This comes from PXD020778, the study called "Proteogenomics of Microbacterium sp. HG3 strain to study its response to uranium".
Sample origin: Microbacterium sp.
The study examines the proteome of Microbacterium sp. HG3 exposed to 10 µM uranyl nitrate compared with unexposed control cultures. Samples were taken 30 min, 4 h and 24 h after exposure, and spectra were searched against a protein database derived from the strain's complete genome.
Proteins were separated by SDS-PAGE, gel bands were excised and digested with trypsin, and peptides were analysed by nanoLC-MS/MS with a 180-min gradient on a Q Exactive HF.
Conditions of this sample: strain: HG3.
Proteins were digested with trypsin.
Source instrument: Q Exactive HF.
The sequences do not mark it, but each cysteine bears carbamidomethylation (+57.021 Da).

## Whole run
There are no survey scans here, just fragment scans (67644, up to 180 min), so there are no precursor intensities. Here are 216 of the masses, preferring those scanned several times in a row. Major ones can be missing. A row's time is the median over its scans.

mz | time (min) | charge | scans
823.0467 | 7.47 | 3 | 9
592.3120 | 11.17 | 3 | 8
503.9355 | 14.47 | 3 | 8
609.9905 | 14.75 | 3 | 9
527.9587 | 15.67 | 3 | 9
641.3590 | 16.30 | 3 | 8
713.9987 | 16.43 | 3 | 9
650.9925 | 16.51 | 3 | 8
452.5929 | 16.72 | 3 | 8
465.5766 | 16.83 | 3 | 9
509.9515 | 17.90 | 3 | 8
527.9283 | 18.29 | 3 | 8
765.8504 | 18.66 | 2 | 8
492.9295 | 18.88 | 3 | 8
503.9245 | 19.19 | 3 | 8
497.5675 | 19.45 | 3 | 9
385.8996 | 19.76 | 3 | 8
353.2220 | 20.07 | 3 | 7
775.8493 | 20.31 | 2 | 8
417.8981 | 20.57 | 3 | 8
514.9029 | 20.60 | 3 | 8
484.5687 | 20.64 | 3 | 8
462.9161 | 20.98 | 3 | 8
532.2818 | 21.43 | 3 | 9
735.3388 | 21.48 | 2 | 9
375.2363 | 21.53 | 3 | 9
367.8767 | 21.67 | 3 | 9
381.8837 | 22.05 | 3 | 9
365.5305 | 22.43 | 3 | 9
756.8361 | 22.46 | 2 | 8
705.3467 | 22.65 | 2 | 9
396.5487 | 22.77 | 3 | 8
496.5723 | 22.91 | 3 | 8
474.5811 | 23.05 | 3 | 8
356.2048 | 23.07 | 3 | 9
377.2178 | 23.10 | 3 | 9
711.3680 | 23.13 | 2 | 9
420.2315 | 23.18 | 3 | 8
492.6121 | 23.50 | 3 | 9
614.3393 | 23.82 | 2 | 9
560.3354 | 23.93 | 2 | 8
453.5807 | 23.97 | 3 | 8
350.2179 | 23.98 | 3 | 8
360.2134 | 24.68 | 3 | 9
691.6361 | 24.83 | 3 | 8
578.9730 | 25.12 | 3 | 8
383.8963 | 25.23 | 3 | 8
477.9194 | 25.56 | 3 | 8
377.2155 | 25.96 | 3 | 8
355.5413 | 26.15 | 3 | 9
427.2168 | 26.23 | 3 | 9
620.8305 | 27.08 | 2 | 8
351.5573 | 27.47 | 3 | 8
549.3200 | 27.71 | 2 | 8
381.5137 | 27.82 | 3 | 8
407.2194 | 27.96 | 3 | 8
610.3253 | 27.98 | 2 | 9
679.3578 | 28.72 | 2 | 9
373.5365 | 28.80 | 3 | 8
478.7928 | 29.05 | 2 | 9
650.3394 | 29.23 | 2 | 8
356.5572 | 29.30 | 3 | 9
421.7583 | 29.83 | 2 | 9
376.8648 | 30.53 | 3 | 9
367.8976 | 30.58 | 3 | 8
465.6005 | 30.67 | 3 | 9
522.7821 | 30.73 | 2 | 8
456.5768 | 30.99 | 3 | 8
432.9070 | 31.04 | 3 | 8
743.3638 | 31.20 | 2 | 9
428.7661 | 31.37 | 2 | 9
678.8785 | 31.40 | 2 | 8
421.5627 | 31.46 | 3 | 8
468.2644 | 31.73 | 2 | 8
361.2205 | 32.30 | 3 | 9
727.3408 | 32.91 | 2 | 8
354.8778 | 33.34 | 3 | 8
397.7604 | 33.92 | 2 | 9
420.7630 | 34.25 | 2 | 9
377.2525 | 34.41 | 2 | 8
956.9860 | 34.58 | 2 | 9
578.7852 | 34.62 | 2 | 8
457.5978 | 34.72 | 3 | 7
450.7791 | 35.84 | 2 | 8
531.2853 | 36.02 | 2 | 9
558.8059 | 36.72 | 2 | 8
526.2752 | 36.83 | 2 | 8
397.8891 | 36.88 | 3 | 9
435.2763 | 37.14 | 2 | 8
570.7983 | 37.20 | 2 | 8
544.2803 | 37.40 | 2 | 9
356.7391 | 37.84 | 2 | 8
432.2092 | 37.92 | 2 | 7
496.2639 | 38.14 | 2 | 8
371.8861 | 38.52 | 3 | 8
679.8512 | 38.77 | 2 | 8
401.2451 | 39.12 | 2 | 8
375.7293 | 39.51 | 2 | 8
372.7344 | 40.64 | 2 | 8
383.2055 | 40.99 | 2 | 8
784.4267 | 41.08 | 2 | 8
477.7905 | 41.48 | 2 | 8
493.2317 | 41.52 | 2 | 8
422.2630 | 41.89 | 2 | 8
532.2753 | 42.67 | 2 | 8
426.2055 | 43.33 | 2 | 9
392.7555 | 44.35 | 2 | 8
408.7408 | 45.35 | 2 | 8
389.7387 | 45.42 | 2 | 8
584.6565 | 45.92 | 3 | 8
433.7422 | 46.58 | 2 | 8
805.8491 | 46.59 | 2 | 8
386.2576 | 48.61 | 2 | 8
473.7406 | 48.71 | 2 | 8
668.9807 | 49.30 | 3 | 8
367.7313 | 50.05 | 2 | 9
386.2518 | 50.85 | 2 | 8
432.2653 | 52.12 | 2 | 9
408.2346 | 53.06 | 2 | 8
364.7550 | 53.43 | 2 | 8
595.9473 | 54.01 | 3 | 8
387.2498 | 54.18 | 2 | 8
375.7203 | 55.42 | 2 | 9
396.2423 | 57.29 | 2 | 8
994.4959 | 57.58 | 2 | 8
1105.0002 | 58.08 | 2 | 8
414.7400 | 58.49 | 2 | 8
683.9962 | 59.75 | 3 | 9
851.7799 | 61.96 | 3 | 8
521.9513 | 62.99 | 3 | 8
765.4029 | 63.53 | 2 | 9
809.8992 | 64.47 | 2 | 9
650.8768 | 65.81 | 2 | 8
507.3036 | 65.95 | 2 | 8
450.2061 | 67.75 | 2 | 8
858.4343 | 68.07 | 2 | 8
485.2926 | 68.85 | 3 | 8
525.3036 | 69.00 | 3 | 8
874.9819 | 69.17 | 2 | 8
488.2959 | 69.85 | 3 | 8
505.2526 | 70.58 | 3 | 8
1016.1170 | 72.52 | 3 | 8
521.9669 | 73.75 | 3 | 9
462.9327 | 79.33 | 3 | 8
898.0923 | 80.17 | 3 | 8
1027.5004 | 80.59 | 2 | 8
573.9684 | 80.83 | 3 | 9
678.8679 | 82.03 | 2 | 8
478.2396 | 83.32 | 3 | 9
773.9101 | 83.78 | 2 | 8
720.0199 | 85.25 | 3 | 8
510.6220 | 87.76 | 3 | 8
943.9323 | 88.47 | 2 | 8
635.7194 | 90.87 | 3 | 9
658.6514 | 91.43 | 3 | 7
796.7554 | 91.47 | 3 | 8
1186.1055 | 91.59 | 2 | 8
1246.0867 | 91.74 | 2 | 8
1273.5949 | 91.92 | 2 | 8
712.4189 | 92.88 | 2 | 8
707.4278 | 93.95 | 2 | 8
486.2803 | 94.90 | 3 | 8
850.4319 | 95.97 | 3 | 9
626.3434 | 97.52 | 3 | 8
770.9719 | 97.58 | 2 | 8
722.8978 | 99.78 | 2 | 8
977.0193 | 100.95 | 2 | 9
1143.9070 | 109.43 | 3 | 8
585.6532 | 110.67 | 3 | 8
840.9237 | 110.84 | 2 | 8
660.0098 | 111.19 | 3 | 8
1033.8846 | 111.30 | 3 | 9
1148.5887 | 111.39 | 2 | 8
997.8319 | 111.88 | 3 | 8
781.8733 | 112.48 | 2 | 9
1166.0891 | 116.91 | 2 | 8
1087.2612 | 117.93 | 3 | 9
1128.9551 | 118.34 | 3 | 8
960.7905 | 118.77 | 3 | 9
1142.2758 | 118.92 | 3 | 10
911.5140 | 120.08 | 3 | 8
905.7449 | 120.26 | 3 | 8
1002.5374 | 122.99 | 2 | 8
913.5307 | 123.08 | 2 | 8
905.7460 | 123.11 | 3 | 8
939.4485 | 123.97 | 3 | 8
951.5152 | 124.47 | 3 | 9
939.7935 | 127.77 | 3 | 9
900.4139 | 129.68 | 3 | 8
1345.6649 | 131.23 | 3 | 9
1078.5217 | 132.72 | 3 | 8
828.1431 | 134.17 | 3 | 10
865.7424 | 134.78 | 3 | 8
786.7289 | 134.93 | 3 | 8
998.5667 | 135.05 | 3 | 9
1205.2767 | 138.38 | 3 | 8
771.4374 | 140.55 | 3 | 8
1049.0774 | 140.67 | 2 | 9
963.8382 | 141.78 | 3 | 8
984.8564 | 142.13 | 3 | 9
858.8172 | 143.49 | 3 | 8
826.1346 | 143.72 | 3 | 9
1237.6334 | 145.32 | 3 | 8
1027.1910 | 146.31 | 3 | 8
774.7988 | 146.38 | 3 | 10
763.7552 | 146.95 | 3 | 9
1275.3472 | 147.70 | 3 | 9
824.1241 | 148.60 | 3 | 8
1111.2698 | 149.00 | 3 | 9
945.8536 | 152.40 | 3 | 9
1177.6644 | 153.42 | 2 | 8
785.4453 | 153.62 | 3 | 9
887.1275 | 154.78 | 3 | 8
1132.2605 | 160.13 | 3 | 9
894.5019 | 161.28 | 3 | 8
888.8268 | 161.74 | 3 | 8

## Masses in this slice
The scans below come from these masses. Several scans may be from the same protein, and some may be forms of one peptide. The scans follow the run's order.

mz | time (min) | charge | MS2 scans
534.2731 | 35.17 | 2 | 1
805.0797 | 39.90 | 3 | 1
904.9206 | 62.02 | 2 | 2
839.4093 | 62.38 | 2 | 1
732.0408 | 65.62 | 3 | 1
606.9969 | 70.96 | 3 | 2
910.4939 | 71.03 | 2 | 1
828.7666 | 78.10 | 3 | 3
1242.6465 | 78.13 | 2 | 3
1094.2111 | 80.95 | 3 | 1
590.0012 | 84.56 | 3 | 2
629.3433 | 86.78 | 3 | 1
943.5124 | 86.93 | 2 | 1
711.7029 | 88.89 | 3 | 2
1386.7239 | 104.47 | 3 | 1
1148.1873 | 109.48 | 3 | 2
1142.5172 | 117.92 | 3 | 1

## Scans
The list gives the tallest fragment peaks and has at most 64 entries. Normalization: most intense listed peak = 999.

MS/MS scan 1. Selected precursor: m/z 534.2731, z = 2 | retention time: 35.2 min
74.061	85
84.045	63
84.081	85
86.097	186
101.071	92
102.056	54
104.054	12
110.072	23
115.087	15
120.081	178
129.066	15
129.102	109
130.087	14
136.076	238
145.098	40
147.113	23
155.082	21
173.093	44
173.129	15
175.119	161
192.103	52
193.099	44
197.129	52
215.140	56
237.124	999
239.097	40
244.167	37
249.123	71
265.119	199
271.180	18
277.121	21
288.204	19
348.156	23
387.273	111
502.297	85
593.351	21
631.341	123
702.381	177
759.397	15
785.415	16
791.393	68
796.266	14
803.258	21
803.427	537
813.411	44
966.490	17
Best candidate: TYTAEDVIR (confidence 0.99)
Peaks accounted for: 237.124 a2 | 803.427 y7 | 136.076 Imm-Y | 265.119 b2 | 86.097 Imm-L/I | 702.381 y6 | 175.119 y1 | 631.341 y5 | 387.273 y3 | 502.297 y4 | 74.061 a1 | 84.045 Imm-E-H2O | 102.056 Imm-E | 173.093 int TA | 145.098 int TA-CO | 348.156 b3-H2O | 155.082 int TA-H2O | 288.204 y2 | 271.180 y2-NH3 | 966.490 y8 | 785.415 y7-H2O

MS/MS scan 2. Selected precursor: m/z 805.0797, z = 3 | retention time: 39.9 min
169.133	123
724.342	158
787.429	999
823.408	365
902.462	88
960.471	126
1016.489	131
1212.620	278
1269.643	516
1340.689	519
Best candidate: DRSHVEVHLAGPVNDPETLATR (confidence 0.90)
Peaks accounted for: 787.429 y7 | 1340.689 y13 | 1269.643 y12 | 823.408 b7 | 1212.620 y11 | 724.342 b6 | 1016.489 y9 | 960.471 b8 | 902.462 y8

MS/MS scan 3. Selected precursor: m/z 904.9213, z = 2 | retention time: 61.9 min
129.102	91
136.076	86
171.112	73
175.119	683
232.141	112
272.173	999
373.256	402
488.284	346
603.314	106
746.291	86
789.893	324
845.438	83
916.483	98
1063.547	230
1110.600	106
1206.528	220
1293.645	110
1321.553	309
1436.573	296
Best candidate: DDERTEFALEDDVVR (confidence 0.99)
Peaks accounted for: 175.119 y1 | 373.256 y3 | 488.284 y4 | 789.893 y13++ | 1321.553 b11 | 1436.573 b12 | 1063.547 y9 | 1206.528 b10 | 1293.645 y11 | 603.314 y5 | 916.483 y8 | 746.291 b6 | 845.438 y7

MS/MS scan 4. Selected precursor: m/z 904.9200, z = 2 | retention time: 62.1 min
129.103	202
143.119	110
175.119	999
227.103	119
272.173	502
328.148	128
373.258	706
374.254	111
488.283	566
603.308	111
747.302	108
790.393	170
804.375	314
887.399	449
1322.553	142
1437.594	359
Same precursor as scan 3 and at about the same time. The peaks in common include scan 3's y1, y3, y4 and y5.
Best candidate: DDERTEFALEDDVVR (confidence 0.90)
Peaks accounted for: 175.119 y1 | 373.258 y3 | 488.283 y4 | 603.308 y5

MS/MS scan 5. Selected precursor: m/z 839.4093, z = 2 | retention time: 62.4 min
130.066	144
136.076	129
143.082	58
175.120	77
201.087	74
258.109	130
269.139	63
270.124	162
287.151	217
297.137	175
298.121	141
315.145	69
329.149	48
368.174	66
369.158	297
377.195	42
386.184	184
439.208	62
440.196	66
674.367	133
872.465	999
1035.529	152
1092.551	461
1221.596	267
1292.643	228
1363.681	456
Best candidate: QWAAEGYPTPTVAMR (confidence 0.99)
Peaks accounted for: 872.465 y8 | 1092.551 y10 | 1363.681 y13 | 369.158 b3-NH3 | 1221.596 y11 | 1292.643 y12 | 287.151 a2 | 386.184 b3 | 297.137 b2-H2O | 1035.529 y9 | 298.121 b2-NH3 | 674.367 y6 | 258.109 int AEG | 136.076 Imm-Y | 175.120 y1 | 201.087 int AE | 315.145 b2 | 368.174 b3-H2O | 440.196 b4-NH3 | 439.208 b4-H2O | 143.082 int AA | 377.195 y3

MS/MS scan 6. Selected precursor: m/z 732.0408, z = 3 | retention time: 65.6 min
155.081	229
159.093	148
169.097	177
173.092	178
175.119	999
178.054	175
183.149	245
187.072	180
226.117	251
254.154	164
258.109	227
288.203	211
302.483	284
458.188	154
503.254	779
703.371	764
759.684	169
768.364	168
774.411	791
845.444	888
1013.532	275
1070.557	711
Best candidate: EAAGEVQTPLQGPAAASLGVGDR (confidence 0.90)
Peaks accounted for: 175.119 y1 | 845.444 y9 | 774.411 y8 | 503.254 y5 | 703.371 y7 | 1070.557 y12 | 1013.532 y11 | 226.117 int GPA | 155.081 int GP | 258.109 int AGE | 187.072 int GE | 173.092 a2 | 169.097 int PA | 458.188 b5

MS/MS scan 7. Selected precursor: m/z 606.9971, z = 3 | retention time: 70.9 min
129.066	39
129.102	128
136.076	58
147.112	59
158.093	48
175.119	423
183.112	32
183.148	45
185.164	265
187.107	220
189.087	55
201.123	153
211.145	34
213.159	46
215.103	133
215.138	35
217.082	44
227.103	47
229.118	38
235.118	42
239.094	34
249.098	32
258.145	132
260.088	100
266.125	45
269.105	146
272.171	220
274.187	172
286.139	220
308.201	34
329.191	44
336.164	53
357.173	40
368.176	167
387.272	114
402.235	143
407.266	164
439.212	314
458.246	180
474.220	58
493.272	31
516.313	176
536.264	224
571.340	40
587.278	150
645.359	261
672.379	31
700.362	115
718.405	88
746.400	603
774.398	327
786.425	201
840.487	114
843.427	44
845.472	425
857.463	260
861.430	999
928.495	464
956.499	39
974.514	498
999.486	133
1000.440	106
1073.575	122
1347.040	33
Best candidate: MHVAPPLVISEEELVR (confidence 0.99)
Peaks accounted for: 861.430 y7 | 746.400 b7 | 974.514 y8 | 845.472 b8 | 175.119 y1 | 774.398 y6 | 439.212 b4 | 185.164 int LV-CO | 645.359 y5 | 536.264 b5 | 516.313 y4 | 274.187 y2 | 368.176 b3 | 407.266 int PPLV | 201.123 int IS | 269.105 b2 | 1073.575 y9 | 387.272 y3 | 718.405 a7 | 189.087 int SE-CO | 158.093 y1-NH3 | 213.159 int LV | 183.148 int PL-CO | 217.082 int SE | 843.427 y7-H2O | 956.499 y8-H2O | 211.145 int PL | 183.112 int IS-H2O
Further peaks fit a co-eluting peptide: DGIAANTLWPR (2+), giving 272.171 y2 | 286.139 b3 | 672.379 y5 | 786.425 y6 | 857.463 y7 | 928.495 y8

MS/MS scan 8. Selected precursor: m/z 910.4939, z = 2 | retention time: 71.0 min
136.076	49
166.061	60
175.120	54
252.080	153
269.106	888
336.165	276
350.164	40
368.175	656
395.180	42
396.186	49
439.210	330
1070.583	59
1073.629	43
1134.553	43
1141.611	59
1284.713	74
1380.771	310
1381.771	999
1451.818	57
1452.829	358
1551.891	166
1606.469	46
Best candidate: MHVAPPLVISEEELVR picked at isotope +1 (confidence 0.90)
Peaks accounted for: 1381.771 y12 13C | 269.106 b2 | 368.175 b3 | 1452.829 y13 13C | 439.210 b4 | 1380.771 y12 | 1451.818 y13 | 175.120 y1 | 350.164 b3-H2O

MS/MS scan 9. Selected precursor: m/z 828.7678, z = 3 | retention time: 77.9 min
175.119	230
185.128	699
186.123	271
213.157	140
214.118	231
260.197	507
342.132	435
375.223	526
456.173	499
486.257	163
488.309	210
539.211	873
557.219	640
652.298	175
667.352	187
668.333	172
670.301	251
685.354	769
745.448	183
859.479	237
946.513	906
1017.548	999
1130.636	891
Best candidate: LAQDTGVPEDNTIIASNGTVIDLK (confidence 0.90)
Peaks accounted for: 1017.548 y10 | 946.513 y9 | 1130.636 y11 | 685.354 b7 | 185.128 b2 | 557.219 int PEDNT | 375.223 y3 | 260.197 y2 | 456.173 int PEDN | 342.132 int PED | 670.301 int PEDNTI | 859.479 y8 | 488.309 y4 | 667.352 b7-H2O | 745.448 y7 | 668.333 b7-NH3

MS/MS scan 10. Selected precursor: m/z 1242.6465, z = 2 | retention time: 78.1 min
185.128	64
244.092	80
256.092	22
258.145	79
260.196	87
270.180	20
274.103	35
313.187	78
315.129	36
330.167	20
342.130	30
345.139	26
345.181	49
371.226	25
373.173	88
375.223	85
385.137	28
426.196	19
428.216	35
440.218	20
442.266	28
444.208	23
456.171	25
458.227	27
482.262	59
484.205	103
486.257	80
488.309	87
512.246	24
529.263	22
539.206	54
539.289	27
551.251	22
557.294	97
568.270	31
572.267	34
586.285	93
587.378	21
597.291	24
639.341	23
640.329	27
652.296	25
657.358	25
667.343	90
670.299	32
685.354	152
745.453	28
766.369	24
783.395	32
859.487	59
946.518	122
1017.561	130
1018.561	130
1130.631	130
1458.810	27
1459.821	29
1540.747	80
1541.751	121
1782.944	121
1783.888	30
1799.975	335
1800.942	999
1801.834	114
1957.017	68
Same neutral mass as scan 9, at another charge and at about the same time. Recurring here: that scan's y2, y3, y4, y7, y8, y9, y10 and y11.
Best candidate: LAQDTGVPEDNTIIASNGTVIDLK (confidence 0.99)
Peaks accounted for: 685.354 b7 | 1018.561 y10 13C | 1017.561 y10 | 1130.631 y11 | 946.518 y9 | 586.285 b6 | 667.343 b7-H2O | 373.173 int DTGV | 488.309 y4 | 260.196 y2 | 375.223 y3 | 258.145 int TGV | 313.187 b3 | 185.128 b2 | 859.487 y8 | 315.129 int AQD | 428.216 b4 | 274.103 int DTG | 568.270 b6-H2O | 342.130 int PED | 1459.821 y14 13C | 442.266 int NTII | 745.453 y7 | 1458.810 y14 | 345.139 int QDT | 456.171 int PEDN | 657.358 a7 | 444.208 int DNTI | 529.263 b5 | 256.092 int DTG-H2O | 587.378 y5

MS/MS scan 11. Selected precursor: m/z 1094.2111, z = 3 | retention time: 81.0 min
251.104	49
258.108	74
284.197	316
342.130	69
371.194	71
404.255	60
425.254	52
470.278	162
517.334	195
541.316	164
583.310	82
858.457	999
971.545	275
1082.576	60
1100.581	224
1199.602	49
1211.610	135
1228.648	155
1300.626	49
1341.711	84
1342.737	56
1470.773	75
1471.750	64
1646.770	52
Best candidate: unidentified
Seems to contain ions of: ALVWAGDSKGDVTMGASYEIQEIPEDLKEK (3+), giving 284.197 b3 | 470.278 b4 | 517.334 y4 | 541.316 b5 | 858.457 y7 | 971.545 y8 | 1100.581 y9 | 1199.602 b12 | 1228.648 y10 | 1470.773 y12

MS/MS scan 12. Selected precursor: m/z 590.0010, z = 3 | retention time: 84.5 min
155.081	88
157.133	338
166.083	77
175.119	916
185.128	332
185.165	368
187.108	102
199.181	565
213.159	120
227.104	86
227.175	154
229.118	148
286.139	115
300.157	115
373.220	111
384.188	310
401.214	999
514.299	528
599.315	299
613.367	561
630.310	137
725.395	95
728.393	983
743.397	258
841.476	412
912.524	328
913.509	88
Best candidate: ILTSEQALALDVIPER (confidence 0.75); alternatively IITSEQALALDVIPER (confidence 0.25)
Leucine and isoleucine cannot be told apart here.
Peaks accounted for (top candidate): 401.214 y3 | 728.393 y6 | 175.119 y1 | 199.181 a2 | 613.367 y5 | 514.299 y4 | 841.476 y7 | 185.165 int VI-CO | 157.133 int AL-CO | 185.128 int AL | 912.524 y8 | 384.188 y3-NH3 | 743.397 b7 | 227.175 b2 | 229.118 int LD | 213.159 int VI | 300.157 int ALD | 227.104 int PE

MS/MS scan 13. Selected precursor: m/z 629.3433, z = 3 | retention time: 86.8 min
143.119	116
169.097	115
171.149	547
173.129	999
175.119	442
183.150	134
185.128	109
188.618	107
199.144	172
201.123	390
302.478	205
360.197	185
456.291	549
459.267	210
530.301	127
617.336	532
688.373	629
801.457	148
Best candidate: VVFSGAAPLDGALASAVANR (confidence 0.90)
Peaks accounted for: 688.373 y7 | 171.149 a2 | 617.336 y6 | 175.119 y1 | 459.267 y4 | 360.197 y3 | 199.144 b2 | 801.457 y8 | 530.301 y5 | 169.097 int AP | 185.128 int AL

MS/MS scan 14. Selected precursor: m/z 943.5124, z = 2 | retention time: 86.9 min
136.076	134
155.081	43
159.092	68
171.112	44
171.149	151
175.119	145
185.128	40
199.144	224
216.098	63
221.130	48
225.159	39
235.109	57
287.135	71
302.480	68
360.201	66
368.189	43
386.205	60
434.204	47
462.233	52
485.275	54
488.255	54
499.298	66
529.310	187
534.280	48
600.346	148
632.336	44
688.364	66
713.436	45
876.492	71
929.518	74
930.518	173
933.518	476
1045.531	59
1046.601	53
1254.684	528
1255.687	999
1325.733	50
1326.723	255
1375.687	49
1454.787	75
The same neutral mass as scan 13, in a different charge state and at about the same time. The peaks in common include that scan's b2, y1 and y3.
Best candidate: VVFSGAAPLDGALASAVANR (confidence 0.90)
Peaks accounted for: 1254.684 y13 | 199.144 b2 | 171.149 a2 | 175.119 y1 | 929.518 y10 | 287.135 int SGAA | 360.201 y3 | 216.098 int SGA | 1325.733 y14 | 632.336 b7

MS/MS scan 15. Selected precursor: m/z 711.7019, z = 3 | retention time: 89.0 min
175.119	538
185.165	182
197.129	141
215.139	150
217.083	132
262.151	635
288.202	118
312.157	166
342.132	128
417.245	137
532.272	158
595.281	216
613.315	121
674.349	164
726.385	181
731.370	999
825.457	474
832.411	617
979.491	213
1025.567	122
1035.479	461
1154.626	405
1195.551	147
Best candidate: ADNRGVLVLSEFTGAADELR (confidence 0.99)
Peaks accounted for: 731.370 y7 | 832.411 y8 | 175.119 y1 | 825.457 b8 | 1154.626 b11 | 979.491 y9 | 726.385 b7 | 674.349 y6 | 532.272 y4 | 1195.551 y11 | 417.245 y3 | 217.083 int SE | 1025.567 b10 | 613.315 b6 | 288.202 y2

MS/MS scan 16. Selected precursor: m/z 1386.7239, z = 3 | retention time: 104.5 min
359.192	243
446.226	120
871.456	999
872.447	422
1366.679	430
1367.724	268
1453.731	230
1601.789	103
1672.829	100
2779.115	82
Best candidate: IKVGTLTLNRNPENFFAQIEQAAFSPGNQVPGTGISPDK picked at isotope +2 (confidence 0.45)
Peaks accounted for: 871.456 y9 | 1366.679 y14 | 359.192 y3 | 1453.731 y15 | 446.226 y4

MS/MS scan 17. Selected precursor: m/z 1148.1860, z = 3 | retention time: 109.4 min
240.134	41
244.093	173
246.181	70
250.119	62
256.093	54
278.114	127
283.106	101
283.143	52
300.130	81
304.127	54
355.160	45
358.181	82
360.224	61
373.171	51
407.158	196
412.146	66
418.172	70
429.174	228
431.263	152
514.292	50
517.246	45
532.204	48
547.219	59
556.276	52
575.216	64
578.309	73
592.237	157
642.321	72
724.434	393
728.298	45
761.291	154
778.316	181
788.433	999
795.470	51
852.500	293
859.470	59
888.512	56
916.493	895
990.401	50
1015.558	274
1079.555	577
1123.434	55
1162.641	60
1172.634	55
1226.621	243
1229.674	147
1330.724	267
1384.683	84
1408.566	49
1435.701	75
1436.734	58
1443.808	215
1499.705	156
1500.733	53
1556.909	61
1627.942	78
Best candidate: NANEYWTEDWVNYGTVDGTFYGAPLM[+15.9949]ANVK picked at isotope +1 (confidence 0.95); alternatively NANEYWTEDWVN[+0.9840]YGTVDGTFYGAPLM[+15.9949]ANVK (confidence 0.05)
Either deamidation, or the instrument picked a heavier isotope.
Peaks accounted for (top candidate): 788.433 y7 | 916.493 y9 | 1079.555 y10 | 724.434 y7-CH4SO | 1015.558 y10-CH4SO | 1226.621 y11 | 429.174 b4 | 407.158 int NEY | 778.316 b6 | 244.093 int NE | 592.237 b5 | 1499.705 y14 | 761.291 b6-NH3 | 431.263 y4 | 278.114 int NY | 283.106 b3-NH3 | 1384.683 y13 | 358.181 int PLM[+15.9949] | 300.130 b3 | 246.181 y2 | 412.146 b4-NH3 | 575.216 b5-NH3 | 250.119 int NY-CO | 360.224 y3 | 859.470 y8 | 1123.434 b9 | 795.470 y8-CH4SO | 373.171 int GTVD | 990.401 b8-H2O | 1408.566 b11 | 532.204 int WTED

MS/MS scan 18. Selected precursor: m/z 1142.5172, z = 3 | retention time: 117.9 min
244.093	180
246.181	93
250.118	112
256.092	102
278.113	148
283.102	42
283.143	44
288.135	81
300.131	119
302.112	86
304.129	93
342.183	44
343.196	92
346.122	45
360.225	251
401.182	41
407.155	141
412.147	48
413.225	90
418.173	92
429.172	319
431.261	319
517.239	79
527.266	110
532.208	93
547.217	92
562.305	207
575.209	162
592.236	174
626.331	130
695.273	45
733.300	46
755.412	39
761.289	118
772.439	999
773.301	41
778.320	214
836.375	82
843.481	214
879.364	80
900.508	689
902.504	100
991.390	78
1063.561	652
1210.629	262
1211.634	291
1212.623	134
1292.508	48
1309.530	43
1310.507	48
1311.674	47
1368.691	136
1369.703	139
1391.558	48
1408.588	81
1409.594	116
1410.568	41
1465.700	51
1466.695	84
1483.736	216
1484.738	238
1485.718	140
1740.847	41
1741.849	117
Best candidate: NANEYWTEDWVNYGTVDGTFYGAPLMANVK (confidence 0.99)
Peaks accounted for: 772.439 y7 | 900.508 y9 | 1063.561 y10 | 431.261 y4 | 429.172 b4 | 1211.634 y11 13C | 1210.629 y11 | 360.225 y3 | 1484.738 y14 13C | 1483.736 y14 | 778.320 b6 | 843.481 y8 | 562.305 y5 | 244.093 int NE | 592.236 b5 | 575.209 b5-NH3 | 278.113 int NY | 407.155 int NEY | 1369.703 y13 13C | 1368.691 y13 | 626.331 int PLMANV | 300.131 b3 | 761.289 b6-NH3 | 1409.594 b11 13C | 250.118 int NY-CO | 527.266 int PLMAN | 246.181 y2 | 532.208 int WTED | 343.196 y3-NH3 | 413.225 int APLM | 302.112 int DW | 1466.695 y14-NH3 | 1408.588 b11 | 288.135 int WT | 879.364 b7 | 991.390 b8-NH3 | 1465.700 y14-H2O | 412.147 b4-NH3 | 1292.508 b10-NH3 | 1391.558 b11-NH3 | 1311.674 y12 | 342.183 int PLM | 1309.530 b10 | 283.102 b3-NH3 | 1740.847 y17 | 401.182 int DWV | 755.412 y7-NH3

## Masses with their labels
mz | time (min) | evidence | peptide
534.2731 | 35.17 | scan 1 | TYTAEDVIR
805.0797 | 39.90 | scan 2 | DRSHVEVHLAGPVNDPETLATR
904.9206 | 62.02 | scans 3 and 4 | DDERTEFALEDDVVR
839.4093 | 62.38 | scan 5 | QWAAEGYPTPTVAMR
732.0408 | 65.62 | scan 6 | EAAGEVQTPLQGPAAASLGVGDR
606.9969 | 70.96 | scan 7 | MHVAPPLVISEEELVR
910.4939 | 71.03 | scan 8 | MHVAPPLVISEEELVR picked at isotope +1
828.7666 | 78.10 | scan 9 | LAQDTGVPEDNTIIASNGTVIDLK
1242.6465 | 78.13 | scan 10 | LAQDTGVPEDNTIIASNGTVIDLK
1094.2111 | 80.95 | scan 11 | not assigned
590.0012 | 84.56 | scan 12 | ILTSEQALALDVIPER (I or L uncertain)
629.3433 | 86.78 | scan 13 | VVFSGAAPLDGALASAVANR
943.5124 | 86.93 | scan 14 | VVFSGAAPLDGALASAVANR
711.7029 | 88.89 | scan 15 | ADNRGVLVLSEFTGAADELR
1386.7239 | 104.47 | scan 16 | IKVGTLTLNRNPENFFAQIEQAAFSPGNQVPGTGISPDK picked at isotope +2 (only a guess)
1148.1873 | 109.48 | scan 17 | NANEYWTEDWVNYGTVDGTFYGAPLM[+15.9949]ANVK picked at isotope +1
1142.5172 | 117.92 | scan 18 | NANEYWTEDWVNYGTVDGTFYGAPLMANVK